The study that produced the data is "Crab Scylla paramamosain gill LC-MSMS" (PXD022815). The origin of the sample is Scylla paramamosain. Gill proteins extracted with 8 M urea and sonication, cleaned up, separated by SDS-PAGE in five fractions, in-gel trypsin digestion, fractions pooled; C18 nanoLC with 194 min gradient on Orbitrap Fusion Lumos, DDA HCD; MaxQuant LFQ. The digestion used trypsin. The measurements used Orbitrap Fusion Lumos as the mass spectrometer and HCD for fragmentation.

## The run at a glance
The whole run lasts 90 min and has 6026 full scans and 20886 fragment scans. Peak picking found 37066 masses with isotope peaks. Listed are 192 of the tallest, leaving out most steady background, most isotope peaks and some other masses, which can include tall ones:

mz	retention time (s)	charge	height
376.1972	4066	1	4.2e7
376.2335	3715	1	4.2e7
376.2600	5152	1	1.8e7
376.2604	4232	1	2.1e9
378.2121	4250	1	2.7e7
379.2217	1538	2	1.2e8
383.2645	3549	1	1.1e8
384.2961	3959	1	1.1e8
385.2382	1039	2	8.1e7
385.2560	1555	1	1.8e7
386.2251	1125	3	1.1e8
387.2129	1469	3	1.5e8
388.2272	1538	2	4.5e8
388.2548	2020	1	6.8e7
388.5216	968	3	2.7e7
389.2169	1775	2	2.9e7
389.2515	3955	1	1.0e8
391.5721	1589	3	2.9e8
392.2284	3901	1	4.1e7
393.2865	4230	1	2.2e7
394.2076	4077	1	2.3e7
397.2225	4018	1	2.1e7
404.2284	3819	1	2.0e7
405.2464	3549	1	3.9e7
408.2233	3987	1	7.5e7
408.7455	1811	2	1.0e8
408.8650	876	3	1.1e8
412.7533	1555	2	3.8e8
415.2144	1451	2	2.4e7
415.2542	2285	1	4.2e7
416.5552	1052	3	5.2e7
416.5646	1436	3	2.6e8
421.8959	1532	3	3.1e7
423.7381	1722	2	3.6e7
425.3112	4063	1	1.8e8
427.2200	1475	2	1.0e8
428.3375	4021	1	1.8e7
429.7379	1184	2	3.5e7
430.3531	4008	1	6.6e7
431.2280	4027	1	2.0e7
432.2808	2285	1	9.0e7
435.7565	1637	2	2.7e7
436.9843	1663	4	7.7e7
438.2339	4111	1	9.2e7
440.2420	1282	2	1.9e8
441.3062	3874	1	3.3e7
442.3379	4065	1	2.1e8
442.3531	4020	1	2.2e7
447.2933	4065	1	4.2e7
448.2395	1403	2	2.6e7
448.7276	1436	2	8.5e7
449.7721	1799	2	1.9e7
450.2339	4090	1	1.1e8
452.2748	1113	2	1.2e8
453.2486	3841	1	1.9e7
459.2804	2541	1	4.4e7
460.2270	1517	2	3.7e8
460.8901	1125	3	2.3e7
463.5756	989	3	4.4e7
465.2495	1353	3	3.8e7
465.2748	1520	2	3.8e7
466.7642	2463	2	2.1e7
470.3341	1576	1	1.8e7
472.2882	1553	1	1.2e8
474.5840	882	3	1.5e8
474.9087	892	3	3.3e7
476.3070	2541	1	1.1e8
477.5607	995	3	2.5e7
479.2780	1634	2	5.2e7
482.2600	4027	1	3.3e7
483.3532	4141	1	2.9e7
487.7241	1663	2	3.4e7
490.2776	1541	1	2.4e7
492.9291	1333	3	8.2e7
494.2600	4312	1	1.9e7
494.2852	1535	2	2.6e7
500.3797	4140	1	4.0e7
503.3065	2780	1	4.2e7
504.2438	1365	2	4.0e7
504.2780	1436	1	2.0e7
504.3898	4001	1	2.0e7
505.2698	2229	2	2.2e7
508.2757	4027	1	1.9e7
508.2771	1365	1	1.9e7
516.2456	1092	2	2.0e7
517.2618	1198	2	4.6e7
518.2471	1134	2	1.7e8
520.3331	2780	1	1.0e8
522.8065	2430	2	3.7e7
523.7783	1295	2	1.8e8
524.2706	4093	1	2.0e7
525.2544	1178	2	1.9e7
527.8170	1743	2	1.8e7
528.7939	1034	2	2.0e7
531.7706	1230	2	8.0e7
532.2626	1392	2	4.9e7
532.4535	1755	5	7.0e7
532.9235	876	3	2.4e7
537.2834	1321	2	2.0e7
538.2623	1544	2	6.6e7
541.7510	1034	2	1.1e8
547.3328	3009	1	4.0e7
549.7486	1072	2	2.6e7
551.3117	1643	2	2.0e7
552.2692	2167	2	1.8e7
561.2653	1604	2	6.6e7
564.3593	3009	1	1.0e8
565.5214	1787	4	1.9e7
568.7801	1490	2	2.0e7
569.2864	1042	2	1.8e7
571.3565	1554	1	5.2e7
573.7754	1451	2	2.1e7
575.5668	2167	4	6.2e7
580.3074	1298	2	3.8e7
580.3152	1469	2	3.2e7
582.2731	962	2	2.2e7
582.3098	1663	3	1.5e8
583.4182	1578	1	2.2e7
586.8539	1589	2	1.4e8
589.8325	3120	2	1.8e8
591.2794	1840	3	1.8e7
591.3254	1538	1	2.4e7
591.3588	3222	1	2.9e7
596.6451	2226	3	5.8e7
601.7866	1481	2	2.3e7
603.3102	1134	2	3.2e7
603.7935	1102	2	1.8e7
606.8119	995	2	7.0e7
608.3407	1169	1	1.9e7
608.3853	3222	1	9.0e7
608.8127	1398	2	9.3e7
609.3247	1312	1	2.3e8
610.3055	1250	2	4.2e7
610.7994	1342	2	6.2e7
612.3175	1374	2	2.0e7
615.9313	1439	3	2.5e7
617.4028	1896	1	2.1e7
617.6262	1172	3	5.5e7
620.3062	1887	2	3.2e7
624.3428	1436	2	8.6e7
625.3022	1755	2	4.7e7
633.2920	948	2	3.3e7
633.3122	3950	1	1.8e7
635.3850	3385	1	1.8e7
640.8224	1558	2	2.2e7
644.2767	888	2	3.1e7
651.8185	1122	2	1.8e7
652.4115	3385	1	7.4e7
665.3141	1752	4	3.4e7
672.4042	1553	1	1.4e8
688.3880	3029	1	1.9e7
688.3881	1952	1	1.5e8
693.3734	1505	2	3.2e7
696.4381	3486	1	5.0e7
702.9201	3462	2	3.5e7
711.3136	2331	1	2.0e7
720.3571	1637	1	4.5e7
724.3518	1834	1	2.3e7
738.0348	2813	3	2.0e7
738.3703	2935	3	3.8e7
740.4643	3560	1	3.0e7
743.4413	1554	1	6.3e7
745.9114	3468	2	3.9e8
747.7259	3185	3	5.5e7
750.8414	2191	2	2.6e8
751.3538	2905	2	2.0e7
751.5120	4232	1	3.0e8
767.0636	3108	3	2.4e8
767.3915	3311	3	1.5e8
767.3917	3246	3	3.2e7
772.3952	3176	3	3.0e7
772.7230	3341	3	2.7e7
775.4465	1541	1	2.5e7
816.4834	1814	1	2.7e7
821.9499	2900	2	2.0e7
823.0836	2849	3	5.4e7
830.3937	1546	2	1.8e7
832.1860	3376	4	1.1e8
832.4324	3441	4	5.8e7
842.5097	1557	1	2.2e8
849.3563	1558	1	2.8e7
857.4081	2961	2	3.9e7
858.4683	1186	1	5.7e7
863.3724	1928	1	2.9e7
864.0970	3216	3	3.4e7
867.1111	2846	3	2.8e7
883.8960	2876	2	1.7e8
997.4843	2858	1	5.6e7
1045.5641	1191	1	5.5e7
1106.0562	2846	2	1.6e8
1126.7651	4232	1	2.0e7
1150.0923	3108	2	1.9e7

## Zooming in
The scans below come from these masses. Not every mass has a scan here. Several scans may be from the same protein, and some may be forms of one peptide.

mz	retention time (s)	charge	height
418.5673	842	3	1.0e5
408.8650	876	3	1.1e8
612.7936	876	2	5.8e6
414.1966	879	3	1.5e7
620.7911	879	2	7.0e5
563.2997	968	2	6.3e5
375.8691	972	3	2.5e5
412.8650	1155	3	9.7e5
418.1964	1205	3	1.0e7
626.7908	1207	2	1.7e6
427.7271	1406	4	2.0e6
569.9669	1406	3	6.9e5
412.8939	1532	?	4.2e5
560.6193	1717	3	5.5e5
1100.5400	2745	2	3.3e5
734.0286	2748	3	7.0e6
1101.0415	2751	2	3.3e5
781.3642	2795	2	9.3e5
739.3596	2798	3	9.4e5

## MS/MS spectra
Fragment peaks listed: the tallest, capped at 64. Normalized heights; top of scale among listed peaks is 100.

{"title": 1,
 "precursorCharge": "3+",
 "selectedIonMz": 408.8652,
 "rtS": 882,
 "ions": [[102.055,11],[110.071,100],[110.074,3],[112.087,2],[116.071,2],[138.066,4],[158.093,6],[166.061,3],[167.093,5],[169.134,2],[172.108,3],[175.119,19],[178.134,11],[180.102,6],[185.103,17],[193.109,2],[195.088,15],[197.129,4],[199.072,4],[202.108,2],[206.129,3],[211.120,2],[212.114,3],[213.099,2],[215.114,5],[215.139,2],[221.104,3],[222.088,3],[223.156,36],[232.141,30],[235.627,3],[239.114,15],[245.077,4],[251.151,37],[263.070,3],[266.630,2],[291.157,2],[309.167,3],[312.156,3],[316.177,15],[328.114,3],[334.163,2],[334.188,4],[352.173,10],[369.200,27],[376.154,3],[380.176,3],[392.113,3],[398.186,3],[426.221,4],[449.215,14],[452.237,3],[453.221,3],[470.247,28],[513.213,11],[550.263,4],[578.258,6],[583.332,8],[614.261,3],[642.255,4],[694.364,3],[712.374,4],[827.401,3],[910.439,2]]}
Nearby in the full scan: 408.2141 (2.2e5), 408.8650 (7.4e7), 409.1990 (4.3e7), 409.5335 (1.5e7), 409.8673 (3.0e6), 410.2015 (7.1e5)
Possible sequences:
1. HLM(+15.99)DELTHGR (prob. 0.99)
Peak identities:
ion	m/z
y1	175.119
y2	232.141
y3	369.200
y3^2	185.103
y4	470.247
y4^2	235.627
y5	583.332
y6	712.374
y7	827.401
b2	251.151
b3	398.186
b4	513.213
b5	642.255
y1-NH3	158.093
y2-NH3	215.114
y3-NH3	352.173
y4-H2O	452.237
y4-NH3	453.221
y6-H2O	694.364
y8-CH4SO	910.439
b3-CH4SO	334.188
b3-H2O	380.176
b4-CH4SO	449.215
b5-CH4SO	578.258
a2	223.156
a5	614.261
int. HG-CO	167.093
int. HG	195.088
int. LT-H2O	197.129
int. TH-CO	211.120
int. LT	215.139
int. TH-H2O	221.104
int. TH	239.114
int. DE	245.077
int. M(+15.99)D	263.070
int. LM(+15.99)D	376.154
int. M(+15.99)DE	392.113
imm. E	102.055
imm. H	110.071
imm. R-NH3	112.087

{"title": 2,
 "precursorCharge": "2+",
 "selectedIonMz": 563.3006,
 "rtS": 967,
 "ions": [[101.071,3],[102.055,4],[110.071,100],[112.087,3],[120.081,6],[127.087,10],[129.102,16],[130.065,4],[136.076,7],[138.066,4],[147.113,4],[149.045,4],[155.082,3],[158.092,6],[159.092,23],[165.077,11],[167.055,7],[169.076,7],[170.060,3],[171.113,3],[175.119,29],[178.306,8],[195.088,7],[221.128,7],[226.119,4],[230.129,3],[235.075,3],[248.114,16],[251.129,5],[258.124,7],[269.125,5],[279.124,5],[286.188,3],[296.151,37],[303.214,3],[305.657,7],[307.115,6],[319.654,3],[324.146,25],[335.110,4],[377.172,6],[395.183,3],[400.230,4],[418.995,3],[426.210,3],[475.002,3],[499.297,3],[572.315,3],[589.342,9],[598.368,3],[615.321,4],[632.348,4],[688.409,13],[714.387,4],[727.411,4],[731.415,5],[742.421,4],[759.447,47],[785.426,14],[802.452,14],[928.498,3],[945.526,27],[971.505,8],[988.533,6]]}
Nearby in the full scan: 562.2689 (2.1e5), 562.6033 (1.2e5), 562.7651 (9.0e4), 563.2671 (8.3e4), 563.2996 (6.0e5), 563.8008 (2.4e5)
Possible sequences: no peptide assigned

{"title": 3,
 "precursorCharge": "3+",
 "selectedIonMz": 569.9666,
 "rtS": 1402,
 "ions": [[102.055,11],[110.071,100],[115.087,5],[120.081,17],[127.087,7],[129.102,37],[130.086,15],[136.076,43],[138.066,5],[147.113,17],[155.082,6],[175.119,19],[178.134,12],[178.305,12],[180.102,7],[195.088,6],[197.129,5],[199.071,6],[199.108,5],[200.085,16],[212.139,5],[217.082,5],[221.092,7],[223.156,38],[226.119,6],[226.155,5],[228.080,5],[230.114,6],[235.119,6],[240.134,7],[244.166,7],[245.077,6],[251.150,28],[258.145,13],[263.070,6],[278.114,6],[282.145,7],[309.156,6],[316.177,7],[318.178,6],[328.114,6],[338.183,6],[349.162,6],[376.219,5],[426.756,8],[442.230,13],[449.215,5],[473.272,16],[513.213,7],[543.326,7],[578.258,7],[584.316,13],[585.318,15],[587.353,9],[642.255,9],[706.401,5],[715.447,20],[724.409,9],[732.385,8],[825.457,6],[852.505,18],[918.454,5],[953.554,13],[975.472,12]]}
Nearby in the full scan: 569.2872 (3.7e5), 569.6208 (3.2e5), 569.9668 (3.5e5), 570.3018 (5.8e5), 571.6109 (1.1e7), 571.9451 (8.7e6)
Against scan 1, the neutral mass is about 483.30 Da heavier. Recurring here: that scan's b2, b4 and b5. Moved by the same mass, divided by the ion's charge: scan 1's y2 to 715.447 (y6 here), y3 to 852.505 (y7 here), y3^2 to 426.756 (y7^2 here), y4 to 953.554 (y8 here).
Possible sequences:
1. HLM(+15.99)DELTHGRLLEK (prob. 0.99)
Peak identities:
ion	m/z
y1	147.113
y6	715.447
y7	852.505
y7^2	426.756
y8	953.554
b2	251.150
b4	513.213
b5	642.255
y1-H2O	129.102
y1-NH3	130.086
y2-H2O	258.145
b4-CH4SO	449.215
b5-CH4SO	578.258
a2	223.156
imm. E	102.055
imm. H	110.071

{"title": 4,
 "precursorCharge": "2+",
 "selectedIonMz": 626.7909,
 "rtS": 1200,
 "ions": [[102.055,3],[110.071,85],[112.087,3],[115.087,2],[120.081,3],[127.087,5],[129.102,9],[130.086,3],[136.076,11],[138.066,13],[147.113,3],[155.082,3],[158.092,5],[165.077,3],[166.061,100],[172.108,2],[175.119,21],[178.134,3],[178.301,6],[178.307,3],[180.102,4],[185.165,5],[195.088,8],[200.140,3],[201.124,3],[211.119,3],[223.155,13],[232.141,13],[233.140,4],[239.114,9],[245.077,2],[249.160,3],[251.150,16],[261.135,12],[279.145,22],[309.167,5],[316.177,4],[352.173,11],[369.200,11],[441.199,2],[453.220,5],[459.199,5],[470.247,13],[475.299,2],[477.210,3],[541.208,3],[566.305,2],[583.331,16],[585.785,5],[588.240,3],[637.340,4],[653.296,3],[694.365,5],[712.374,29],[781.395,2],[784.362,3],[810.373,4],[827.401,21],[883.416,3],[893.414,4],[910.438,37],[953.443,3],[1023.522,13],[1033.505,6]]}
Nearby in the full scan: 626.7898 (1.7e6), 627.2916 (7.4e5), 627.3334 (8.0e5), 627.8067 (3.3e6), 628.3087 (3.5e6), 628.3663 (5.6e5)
Against scan 1, the neutral mass is about 27.99 Da heavier. The peaks in common include that scan's y1, y2, y3, y4, y5, y6 and y7. Moved by the same mass: scan 1's b2 to 279.145, b4 to 541.208.
Possible sequences:
1. (+27.99)-HLM(+15.99)DELTHGR (prob. 0.90)
Peak identities:
ion	m/z
y1	175.119
y2	232.141
y3	369.200
y4	470.247
y5	583.331
y6	712.374
y7	827.401
b1	166.061
b2	279.145
b4	541.208
y1-NH3	158.092
y3-NH3	352.173
y4-NH3	453.220
y5-NH3	566.305
y6-H2O	694.365
y7-NH3	810.373
y8-CH4SO	910.438
y9-CH4SO	1023.522
b2-H2O	261.135
b4-CH4SO	477.210
a1	138.066
a2	251.150
int. HG	195.088
int. TH-CO	211.119
int. TH	239.114
int. DE	245.077
imm. E	102.055
imm. H	110.071
imm. R-NH3	112.087

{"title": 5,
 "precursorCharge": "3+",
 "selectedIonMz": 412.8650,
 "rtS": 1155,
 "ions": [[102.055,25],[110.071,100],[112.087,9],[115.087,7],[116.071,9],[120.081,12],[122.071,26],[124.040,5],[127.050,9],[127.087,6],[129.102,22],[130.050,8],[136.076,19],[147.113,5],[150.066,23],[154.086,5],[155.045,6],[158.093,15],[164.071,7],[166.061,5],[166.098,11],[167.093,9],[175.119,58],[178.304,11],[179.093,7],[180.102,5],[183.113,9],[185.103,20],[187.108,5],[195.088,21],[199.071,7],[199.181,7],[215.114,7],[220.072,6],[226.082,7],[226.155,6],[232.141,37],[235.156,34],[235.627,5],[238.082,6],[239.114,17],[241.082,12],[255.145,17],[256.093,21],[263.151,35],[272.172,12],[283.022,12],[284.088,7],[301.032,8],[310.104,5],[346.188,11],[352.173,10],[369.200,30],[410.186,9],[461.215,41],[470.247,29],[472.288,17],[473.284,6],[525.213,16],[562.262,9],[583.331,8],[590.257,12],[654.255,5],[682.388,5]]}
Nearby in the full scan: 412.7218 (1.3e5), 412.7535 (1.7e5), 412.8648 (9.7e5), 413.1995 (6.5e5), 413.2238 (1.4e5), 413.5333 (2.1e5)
Against scan 4, this peptide measures about 15.99 Da lighter. Recurring here: that scan's b1, y1, y2, y3, y4 and y5. Shifted by that mass: that scan's b4 to 525.213.
Possible sequences:
1. (+27.99)-HLMDELTHGR (prob. 0.90)
Peak identities:
ion	m/z
y1	175.119
y2	232.141
y3	369.200
y3^2	185.103
y4	470.247
y4^2	235.627
y5	583.331
b1	166.061
b3	410.186
b4	525.213
b5	654.255
y1-NH3	158.093
y2-NH3	215.114
y3-NH3	352.173
imm. E	102.055
imm. H	110.071
imm. R-NH3	112.087

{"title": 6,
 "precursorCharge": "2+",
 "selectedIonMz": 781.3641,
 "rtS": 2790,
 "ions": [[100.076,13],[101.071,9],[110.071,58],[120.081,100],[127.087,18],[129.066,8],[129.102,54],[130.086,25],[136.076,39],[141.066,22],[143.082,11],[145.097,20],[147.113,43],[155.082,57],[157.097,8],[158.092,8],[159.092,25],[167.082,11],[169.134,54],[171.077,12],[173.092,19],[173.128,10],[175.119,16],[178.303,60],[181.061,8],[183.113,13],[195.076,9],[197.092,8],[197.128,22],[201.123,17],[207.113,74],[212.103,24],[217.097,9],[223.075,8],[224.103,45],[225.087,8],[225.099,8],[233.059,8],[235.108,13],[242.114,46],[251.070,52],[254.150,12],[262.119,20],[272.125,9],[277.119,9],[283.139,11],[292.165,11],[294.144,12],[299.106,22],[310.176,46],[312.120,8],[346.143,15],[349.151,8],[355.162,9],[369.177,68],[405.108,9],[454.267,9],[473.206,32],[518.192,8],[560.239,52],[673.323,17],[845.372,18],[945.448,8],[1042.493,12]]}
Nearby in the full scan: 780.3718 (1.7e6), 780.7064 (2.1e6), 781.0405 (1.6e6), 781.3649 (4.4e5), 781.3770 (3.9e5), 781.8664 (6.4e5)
Possible sequences:
1. ATSFNPVGDISM(+31.99)YK (prob. 0.90)
Peak identities:
ion	m/z
y1	147.113
y2	310.176
y3	473.206
y4	560.239
y5	673.323
y7	845.372
b2	173.092
y1-H2O	129.102
y1-NH3	130.086
y2-H2O	292.165
b2-H2O	155.082
b3-H2O	242.114
a2	145.097
int. PVG	254.150
int. VGD	272.125
int. SFN	349.151
int. PVGD	369.177
imm. F	120.081
imm. Y	136.076

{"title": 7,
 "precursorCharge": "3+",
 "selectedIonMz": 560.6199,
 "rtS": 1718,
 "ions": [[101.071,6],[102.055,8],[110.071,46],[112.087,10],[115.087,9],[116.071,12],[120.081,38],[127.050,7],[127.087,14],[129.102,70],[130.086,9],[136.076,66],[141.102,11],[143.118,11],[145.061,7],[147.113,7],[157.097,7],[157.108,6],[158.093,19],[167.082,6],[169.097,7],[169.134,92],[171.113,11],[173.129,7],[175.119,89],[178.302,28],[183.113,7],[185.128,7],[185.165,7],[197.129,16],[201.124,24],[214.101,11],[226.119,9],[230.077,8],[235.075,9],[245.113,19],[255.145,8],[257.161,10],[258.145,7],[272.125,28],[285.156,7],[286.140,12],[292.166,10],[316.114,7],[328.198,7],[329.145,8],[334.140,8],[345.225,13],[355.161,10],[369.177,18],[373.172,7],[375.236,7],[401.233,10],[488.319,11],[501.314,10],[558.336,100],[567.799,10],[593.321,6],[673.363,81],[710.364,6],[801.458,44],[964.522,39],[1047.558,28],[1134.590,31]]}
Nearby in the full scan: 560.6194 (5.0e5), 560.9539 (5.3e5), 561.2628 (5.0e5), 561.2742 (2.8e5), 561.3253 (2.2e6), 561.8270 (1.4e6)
Possible sequences:
1. PVGDISM(+15.99)YKDGGVAVR (prob. 0.99)
Peak identities:
ion	m/z
y1	175.119
y3	345.225
y5	501.314
y6	558.336
y7	673.363
y8	801.458
y8^2	401.233
y9	964.522
b2	197.129
b4	369.177
y1-H2O	157.108
y1-NH3	158.093
y2-NH3	257.161
y3-NH3	328.198
y10-CH4SO	1047.558
y11-CH4SO	1134.590
a2	169.134
int. VG-CO	129.102
int. VA-CO	143.118
int. VG	157.097
int. VA	171.113
int. IS-CO	173.129
int. IS-H2O	183.113
int. IS	201.124
int. DGG	230.077
int. SM(+15.99)	235.075
int. VGD	272.125
int. GGVA	285.156
int. GDI	286.140
int. YK	292.166
int. DGGV	329.145
int. GDIS	373.172
imm. R-NH3	112.087
imm. Y	136.076

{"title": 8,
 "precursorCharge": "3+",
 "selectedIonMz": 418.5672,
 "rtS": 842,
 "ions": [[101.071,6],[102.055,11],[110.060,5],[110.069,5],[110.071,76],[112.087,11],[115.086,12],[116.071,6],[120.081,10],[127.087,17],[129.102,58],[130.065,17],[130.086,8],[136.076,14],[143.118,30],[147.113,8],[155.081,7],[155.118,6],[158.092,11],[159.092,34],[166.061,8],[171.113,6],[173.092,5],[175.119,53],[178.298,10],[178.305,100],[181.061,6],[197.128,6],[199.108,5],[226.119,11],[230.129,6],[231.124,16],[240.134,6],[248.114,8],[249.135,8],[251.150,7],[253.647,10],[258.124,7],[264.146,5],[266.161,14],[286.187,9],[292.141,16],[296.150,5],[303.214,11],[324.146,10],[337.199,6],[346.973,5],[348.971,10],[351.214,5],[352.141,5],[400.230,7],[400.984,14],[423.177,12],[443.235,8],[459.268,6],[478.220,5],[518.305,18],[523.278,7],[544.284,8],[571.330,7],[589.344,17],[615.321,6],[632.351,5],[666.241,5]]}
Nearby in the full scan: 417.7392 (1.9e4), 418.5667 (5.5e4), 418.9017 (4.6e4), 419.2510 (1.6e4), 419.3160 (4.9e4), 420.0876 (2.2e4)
Possible sequences: not identified

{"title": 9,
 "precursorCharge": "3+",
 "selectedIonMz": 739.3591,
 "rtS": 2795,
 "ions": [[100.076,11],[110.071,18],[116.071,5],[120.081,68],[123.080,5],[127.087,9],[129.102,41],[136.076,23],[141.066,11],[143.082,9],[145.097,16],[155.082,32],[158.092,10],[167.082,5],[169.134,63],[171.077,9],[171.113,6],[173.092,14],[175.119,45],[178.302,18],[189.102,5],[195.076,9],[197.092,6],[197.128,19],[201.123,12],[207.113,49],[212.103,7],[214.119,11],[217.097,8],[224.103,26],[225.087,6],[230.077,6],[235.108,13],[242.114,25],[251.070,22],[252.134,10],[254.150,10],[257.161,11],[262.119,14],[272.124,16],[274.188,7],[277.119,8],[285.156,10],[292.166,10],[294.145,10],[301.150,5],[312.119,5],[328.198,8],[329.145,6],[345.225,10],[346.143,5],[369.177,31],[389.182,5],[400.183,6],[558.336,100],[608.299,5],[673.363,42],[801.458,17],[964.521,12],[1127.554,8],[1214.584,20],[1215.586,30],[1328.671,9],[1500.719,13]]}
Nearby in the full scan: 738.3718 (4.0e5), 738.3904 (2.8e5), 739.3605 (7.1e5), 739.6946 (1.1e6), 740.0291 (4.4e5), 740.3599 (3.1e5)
Against scan 6, this peptide measures about 654.34 Da heavier. Recurring here: that scan's b2. Shifted by that mass: scan 6's y1 to 801.458 (y8 here), y2 to 964.521 (y9 here), y3 to 1127.554 (y10 here), y4 to 1214.584 (y11 here).
Possible sequences:
1. ATSFNPVGDISM(+31.99)YKDGGVAVR (prob. 0.90)
Peak identities:
ion	m/z
y1	175.119
y2	274.188
y3	345.225
y6	558.336
y7	673.363
y8	801.458
y9	964.521
y10	1127.554
y11	1214.584
b2	173.092
y1-NH3	158.092
y2-NH3	257.161
y3-NH3	328.198
b2-H2O	155.082
b3-H2O	242.114
b4-H2O	389.182
a2	145.097
int. PV-CO	169.134
int. VA	171.113
int. PV	197.128
int. IS	201.123
int. SF-CO	207.113
int. NP	212.103
int. GGV	214.119
int. SF-H2O	217.097
int. DGG	230.077
int. SF	235.108
int. SM(+31.99)	251.070
int. PVG	254.150
int. FN	262.119
int. VGD	272.124
int. GGVA	285.156
int. YK	292.166
int. KDG	301.150
int. DGGV	329.145
int. PVGD	369.177
imm. F	120.081
imm. Y	136.076
y11 isotope	1215.586

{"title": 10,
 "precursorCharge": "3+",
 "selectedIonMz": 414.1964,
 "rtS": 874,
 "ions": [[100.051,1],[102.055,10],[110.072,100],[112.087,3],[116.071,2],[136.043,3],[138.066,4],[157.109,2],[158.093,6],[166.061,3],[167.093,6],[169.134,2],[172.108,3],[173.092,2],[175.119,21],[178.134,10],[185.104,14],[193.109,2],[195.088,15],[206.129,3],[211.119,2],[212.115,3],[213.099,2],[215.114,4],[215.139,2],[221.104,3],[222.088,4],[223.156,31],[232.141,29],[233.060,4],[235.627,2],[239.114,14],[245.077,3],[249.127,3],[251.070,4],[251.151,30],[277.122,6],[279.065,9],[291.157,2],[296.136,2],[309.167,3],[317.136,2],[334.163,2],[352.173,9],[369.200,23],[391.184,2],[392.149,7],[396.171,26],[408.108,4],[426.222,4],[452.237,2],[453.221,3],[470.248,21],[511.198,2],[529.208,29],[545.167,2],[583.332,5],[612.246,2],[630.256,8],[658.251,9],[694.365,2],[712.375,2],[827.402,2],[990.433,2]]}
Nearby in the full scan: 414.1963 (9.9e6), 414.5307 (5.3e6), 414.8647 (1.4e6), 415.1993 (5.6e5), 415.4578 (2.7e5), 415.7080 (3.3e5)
Relative to scan 5, this peptide measures about 3.99 Da heavier. Recurring here: scan 5's y1, y2, y3, y3^2, y4, y4^2 and y5. Moved by the same mass: that scan's b4 to 529.208, b5 to 658.251.
Possible sequences:
1. HLM(+31.99)DELTHGR (prob. 0.90)
Peak identities:
ion	m/z
y1	175.119
y2	232.141
y3	369.200
y3^2	185.104
y4	470.248
y4^2	235.627
y5	583.332
y6	712.375
y7	827.402
y8	990.433
b2	251.151
b4	529.208
b5	658.251
y1-H2O	157.109
y1-NH3	158.093
y2-NH3	215.114
y3-NH3	352.173
y4-H2O	452.237
y4-NH3	453.221
y6-H2O	694.365
b3-H2O	396.171
b4-H2O	511.198
a2	223.156
a5	630.256
int. HG-CO	167.093
int. HG	195.088
int. TH-CO	211.119
int. LT	215.139
int. TH-H2O	221.104
int. TH	239.114
int. DE	245.077
int. LM(+31.99)-CO	249.127
int. M(+31.99)D-CO	251.070
int. LM(+31.99)	277.122
int. M(+31.99)D	279.065
int. THG	296.136
int. LM(+31.99)D	392.149
int. M(+31.99)DE	408.108
imm. E	102.055
imm. H	110.072
imm. R-NH3	112.087

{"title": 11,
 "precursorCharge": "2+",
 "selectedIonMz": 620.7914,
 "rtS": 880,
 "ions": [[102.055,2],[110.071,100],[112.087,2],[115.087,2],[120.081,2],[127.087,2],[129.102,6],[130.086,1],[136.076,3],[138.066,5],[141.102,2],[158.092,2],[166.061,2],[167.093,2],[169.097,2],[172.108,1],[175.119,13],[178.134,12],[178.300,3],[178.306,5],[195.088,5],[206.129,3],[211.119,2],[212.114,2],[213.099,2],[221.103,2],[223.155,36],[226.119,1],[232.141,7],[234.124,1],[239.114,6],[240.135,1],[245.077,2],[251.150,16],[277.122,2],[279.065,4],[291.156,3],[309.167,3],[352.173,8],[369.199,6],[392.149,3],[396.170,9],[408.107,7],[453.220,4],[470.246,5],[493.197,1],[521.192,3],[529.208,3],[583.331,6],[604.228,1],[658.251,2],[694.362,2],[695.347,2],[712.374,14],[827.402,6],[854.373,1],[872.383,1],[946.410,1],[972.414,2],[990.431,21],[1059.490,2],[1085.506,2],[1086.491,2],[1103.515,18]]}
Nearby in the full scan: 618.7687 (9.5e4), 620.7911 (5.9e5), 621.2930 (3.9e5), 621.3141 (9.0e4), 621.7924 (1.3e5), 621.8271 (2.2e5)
The same neutral mass as scan 10, at another charge and at about the same time. Recurring here: scan 10's y1, y2, y3, y4, y5, y6, y7 and y8.
Possible sequences:
1. HLM(+31.99)DELTHGR (prob. 0.90)
Peak identities:
ion	m/z
y1	175.119
y2	232.141
y3	369.199
y4	470.246
y5	583.331
y6	712.374
y7	827.402
y8	990.431
y9	1103.515
b2	251.150
b4	529.208
b5	658.251
b7	872.383
y1-NH3	158.092
y3-NH3	352.173
y4-NH3	453.220
y6-H2O	694.362
y6-NH3	695.347
y8-H2O	972.414
y9-H2O	1085.506
y9-NH3	1086.491
b3-H2O	396.170
b7-H2O	854.373
a2	223.155
int. HG-CO	167.093
int. HG	195.088
int. TH-CO	211.119
int. TH-H2O	221.103
int. TH	239.114
int. DE	245.077
int. LM(+31.99)	277.122
int. M(+31.99)D	279.065
int. LM(+31.99)D	392.149
int. M(+31.99)DE	408.107
int. LM(+31.99)DE	521.192
imm. E	102.055
imm. H	110.071
imm. R-NH3	112.087

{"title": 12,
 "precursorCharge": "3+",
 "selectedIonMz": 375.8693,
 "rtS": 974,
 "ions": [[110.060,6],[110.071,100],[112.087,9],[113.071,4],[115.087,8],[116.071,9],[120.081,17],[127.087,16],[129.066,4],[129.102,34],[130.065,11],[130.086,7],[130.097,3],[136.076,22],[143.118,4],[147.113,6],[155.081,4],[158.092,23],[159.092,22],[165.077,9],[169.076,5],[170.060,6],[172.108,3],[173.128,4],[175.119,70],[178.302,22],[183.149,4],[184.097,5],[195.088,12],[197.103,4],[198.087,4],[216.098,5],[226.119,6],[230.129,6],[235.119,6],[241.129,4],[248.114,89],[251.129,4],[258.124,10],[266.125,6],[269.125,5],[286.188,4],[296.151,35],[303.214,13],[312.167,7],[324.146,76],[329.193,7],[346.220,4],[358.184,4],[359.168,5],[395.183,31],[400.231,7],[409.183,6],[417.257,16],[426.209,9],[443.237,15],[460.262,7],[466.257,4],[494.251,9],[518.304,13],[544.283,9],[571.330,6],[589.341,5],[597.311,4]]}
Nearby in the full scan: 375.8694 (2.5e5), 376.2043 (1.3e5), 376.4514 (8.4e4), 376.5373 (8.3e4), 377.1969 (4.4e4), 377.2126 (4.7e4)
Possible sequences:
1. HWAVATNK(+43.01)R (prob. 0.30)
Peak identities:
ion	m/z
y1	175.119
y2	346.220
y3	460.262
b2	324.146
b3	395.183
b4	494.251
y1-NH3	158.092
y2-NH3	329.193
y3-NH3	443.237
y4-NH3	544.283
a2	296.151
a4	466.257
int. TN-H2O	198.087
int. TN	216.098
int. WA-CO	230.129
int. WA	258.124
imm. H	110.071
imm. R-NH3	112.087
imm. W	159.092

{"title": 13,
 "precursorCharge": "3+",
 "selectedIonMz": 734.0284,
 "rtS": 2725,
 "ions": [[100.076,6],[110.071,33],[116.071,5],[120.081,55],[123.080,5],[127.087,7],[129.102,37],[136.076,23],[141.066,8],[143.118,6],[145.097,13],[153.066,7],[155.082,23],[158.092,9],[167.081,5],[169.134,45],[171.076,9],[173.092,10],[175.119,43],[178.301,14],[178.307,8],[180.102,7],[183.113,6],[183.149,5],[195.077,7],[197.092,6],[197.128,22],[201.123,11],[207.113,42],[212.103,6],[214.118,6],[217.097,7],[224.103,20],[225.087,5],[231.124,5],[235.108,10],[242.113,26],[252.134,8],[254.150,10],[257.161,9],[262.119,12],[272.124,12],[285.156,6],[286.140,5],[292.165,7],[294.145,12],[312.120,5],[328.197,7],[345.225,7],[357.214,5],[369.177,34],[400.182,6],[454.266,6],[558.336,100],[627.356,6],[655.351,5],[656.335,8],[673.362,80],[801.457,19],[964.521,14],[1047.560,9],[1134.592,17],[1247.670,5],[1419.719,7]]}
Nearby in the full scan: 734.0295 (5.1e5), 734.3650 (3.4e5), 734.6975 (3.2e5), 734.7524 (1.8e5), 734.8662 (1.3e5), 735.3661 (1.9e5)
Compared with scan 7, this peptide measures about 520.23 Da heavier. Recurring here: scan 7's y1, y3, y6, y7, y8 and y9.
Possible sequences:
1. ATSFNPVGDISM(+15.99)YKDGGVAVR (prob. 0.90)
Peak identities:
ion	m/z
y1	175.119
y3	345.225
y6	558.336
y7	673.362
y8	801.457
y9	964.521
y12^2	656.335
b2	173.092
y1-NH3	158.092
y2-NH3	257.161
y3-NH3	328.197
y7-H2O	655.351
y10-CH4SO	1047.560
y11-CH4SO	1134.592
y12-CH4SO	1247.670
y14-CH4SO	1419.719
b2-H2O	155.082
b3-H2O	242.113
a2	145.097
int. PV-CO	169.134
int. IS-H2O	183.113
int. PV	197.128
int. IS	201.123
int. SF-CO	207.113
int. NP	212.103
int. GGV	214.118
int. SF-H2O	217.097
int. SF	235.108
int. PVG	254.150
int. FN	262.119
int. VGD	272.124
int. GGVA	285.156
int. GDI	286.140
int. YK	292.165
int. PVGD	369.177
imm. F	120.081
imm. Y	136.076

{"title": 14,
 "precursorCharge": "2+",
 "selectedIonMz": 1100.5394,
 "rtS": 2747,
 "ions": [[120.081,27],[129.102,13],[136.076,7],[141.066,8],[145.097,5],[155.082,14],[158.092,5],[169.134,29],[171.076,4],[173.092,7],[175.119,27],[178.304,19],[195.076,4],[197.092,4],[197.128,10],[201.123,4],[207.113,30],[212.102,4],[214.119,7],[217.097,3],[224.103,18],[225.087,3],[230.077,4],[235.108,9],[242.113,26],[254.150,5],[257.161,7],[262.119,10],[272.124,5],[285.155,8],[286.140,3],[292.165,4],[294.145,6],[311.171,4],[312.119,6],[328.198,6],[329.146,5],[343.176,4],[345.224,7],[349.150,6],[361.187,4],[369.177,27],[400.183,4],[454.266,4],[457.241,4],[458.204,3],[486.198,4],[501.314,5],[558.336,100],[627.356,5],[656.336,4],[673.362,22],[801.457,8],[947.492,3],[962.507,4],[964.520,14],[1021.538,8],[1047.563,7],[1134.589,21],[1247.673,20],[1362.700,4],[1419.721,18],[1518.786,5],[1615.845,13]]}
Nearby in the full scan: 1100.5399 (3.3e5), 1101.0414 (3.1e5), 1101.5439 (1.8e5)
The same neutral mass as scan 13, in a different charge state and at about the same time. Shared peaks include that scan's b2, y1, y3, y6, y7, y8, y9 and y12^2.
Possible sequences:
1. ATSFNPVGDISM(+15.99)YKDGGVAVR (prob. 0.90)
Peak identities:
ion	m/z
y1	175.119
y3	345.224
y5	501.314
y6	558.336
y7	673.362
y8	801.457
y9	964.520
y12^2	656.336
b2	173.092
y1-NH3	158.092
y2-NH3	257.161
y3-NH3	328.198
y9-NH3	947.492
y10-CH4SO	1047.563
y11-CH4SO	1134.589
y12-CH4SO	1247.673
y13-CH4SO	1362.700
y14-CH4SO	1419.721
y15-CH4SO	1518.786
y16-CH4SO	1615.845
b2-H2O	155.082
b3-H2O	242.113
a2	145.097
int. PV-CO	169.134
int. PV	197.128
int. IS	201.123
int. SF-CO	207.113
int. NP	212.102
int. GGV	214.119
int. SF-H2O	217.097
int. DGG	230.077
int. SF	235.108
int. PVG	254.150
int. FN	262.119
int. VGD	272.124
int. GGVA	285.155
int. GDI	286.140
int. YK	292.165
int. NPV	311.171
int. DGGV	329.146
int. SFN	349.150
int. PVGD	369.177
imm. F	120.081
imm. Y	136.076

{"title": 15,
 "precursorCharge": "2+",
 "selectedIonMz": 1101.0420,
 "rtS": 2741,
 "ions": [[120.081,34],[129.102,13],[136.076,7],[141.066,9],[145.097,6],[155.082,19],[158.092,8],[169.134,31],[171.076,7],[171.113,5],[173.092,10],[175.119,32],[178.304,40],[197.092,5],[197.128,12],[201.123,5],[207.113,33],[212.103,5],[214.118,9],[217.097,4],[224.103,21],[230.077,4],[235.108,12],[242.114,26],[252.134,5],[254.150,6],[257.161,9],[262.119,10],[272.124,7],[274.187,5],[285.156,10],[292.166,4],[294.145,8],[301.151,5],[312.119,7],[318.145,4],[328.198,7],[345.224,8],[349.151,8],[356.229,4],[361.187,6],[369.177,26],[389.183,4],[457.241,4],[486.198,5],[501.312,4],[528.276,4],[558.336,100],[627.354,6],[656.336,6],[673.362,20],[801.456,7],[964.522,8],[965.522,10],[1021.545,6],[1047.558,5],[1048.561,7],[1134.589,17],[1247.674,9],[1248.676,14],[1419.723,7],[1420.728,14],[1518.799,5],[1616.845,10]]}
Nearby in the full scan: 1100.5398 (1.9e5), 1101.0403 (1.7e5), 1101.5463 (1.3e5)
Possible sequences:
1. ATSFNPVGDISM(+15.99)YKDGGVAVR isolated at M+1 (prob. 0.95)
Peak identities:
ion	m/z
y1	175.119
y2	274.187
y3	345.224
y5	501.312
y6	558.336
y7	673.362
y8	801.456
y9	964.522
y12^2	656.336
b2	173.092
y1-NH3	158.092
y2-NH3	257.161
y3-NH3	328.198
y10-CH4SO	1047.558
y11-CH4SO	1134.589
y12-CH4SO	1247.674
y14-CH4SO	1419.723
y15-CH4SO	1518.799
b2-H2O	155.082
b3-H2O	242.114
b4-H2O	389.183
a2	145.097
int. PV-CO	169.134
int. VA	171.113
int. PV	197.128
int. IS	201.123
int. SF-CO	207.113
int. NP	212.103
int. GGV	214.118
int. SF-H2O	217.097
int. DGG	230.077
int. SF	235.108
int. PVG	254.150
int. FN	262.119
int. VGD	272.124
int. GGVA	285.156
int. YK	292.166
int. KDG	301.151
int. SFN	349.151
int. PVGD	369.177
imm. F	120.081
imm. Y	136.076
y9 isotope	965.522
y10-CH4SO isotope	1048.561
y12-CH4SO isotope	1248.676
y14-CH4SO isotope	1420.728

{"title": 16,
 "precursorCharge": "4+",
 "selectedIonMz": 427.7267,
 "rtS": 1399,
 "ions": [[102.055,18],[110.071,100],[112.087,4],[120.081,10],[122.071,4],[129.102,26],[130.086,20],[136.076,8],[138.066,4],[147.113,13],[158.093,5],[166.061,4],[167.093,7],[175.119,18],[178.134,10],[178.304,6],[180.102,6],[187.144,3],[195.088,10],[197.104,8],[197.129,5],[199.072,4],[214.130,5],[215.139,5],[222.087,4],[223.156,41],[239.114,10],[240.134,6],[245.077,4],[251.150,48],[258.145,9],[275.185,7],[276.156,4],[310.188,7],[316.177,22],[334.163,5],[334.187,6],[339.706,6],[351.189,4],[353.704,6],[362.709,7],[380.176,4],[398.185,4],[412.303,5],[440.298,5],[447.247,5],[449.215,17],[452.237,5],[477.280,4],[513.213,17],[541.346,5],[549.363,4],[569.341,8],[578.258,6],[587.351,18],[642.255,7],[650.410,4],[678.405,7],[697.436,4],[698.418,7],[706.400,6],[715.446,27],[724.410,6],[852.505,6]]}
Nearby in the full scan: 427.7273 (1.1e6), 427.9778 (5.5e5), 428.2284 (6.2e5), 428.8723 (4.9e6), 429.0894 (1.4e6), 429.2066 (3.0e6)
The same neutral mass as scan 3, at another charge and at about the same time. The peaks in common include that scan's b2, b4, b5, y1, y6 and y7.
Possible sequences:
1. HLM(+15.99)DELTHGRLLEK (prob. 0.99)
Peak identities:
ion	m/z
y1	147.113
y2	276.156
y6	715.446
y7	852.505
y8^2	477.280
b2	251.150
b3	398.185
b4	513.213
b5	642.255
y1-H2O	129.102
y1-NH3	130.086
y2-H2O	258.145
y6-H2O	697.436
y6-NH3	698.418
b3-CH4SO	334.187
b3-H2O	380.176
b4-CH4SO	449.215
b5-CH4SO	578.258
a2	223.156
int. HG-CO	167.093
int. LT-CO	187.144
int. HG	195.088
int. LT-H2O	197.129
int. GR	214.130
int. LT	215.139
int. TH	239.114
int. DE	245.077
int. HGR	351.189
int. GRLL	440.298
int. THGR	452.237
imm. E	102.055
imm. H	110.071
imm. R-NH3	112.087

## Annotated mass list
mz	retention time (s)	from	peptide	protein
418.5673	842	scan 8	unknown	-
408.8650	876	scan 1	HLM(+15.99)DELTHGR	Cryptocyanin (A0AAW0UDB6)
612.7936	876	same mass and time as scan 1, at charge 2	HLM(+15.99)DELTHGR	Cryptocyanin (A0AAW0UDB6)
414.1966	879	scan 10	HLM(+31.99)DELTHGR	Cryptocyanin (A0AAW0UDB6)
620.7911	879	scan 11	HLM(+31.99)DELTHGR	Cryptocyanin (A0AAW0UDB6)
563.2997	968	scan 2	unknown	-
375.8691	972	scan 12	HWAVATNK(+43.01)R (only a guess)	Cryptocyanin (A0AAW0UDB6), if the peptide is right
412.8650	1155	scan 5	(+27.99)-HLMDELTHGR	Cryptocyanin (A0AAW0UDB6)
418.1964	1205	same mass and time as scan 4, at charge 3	(+27.99)-HLM(+15.99)DELTHGR	Cryptocyanin (A0AAW0UDB6)
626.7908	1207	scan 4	(+27.99)-HLM(+15.99)DELTHGR	Cryptocyanin (A0AAW0UDB6)
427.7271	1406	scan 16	HLM(+15.99)DELTHGRLLEK	Cryptocyanin (A0AAW0UDB6)
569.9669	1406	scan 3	HLM(+15.99)DELTHGRLLEK	Cryptocyanin (A0AAW0UDB6)
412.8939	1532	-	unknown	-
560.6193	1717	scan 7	PVGDISM(+15.99)YKDGGVAVR	Cryptocyanin (A0AAW0UDB6)
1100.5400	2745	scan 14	ATSFNPVGDISM(+15.99)YKDGGVAVR	Cryptocyanin (A0AAW0UDB6)
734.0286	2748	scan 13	ATSFNPVGDISM(+15.99)YKDGGVAVR	Cryptocyanin (A0AAW0UDB6)
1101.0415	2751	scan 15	ATSFNPVGDISM(+15.99)YKDGGVAVR isolated at M+1	Cryptocyanin (A0AAW0UDB6)
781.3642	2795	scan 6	ATSFNPVGDISM(+31.99)YK	Cryptocyanin (A0AAW0UDB6)
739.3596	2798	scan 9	ATSFNPVGDISM(+31.99)YKDGGVAVR	Cryptocyanin (A0AAW0UDB6)

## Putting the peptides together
- Scans 1, 3, 4, 5, 6, 7, 9, 10, 11, 13, 14, 15 and 16: 5 peptides of Cryptocyanin (O3P69_003805, A0AAW0UDB6). These scans cover residues 58-92 of its 678 residues. Scan 12 may belong here too.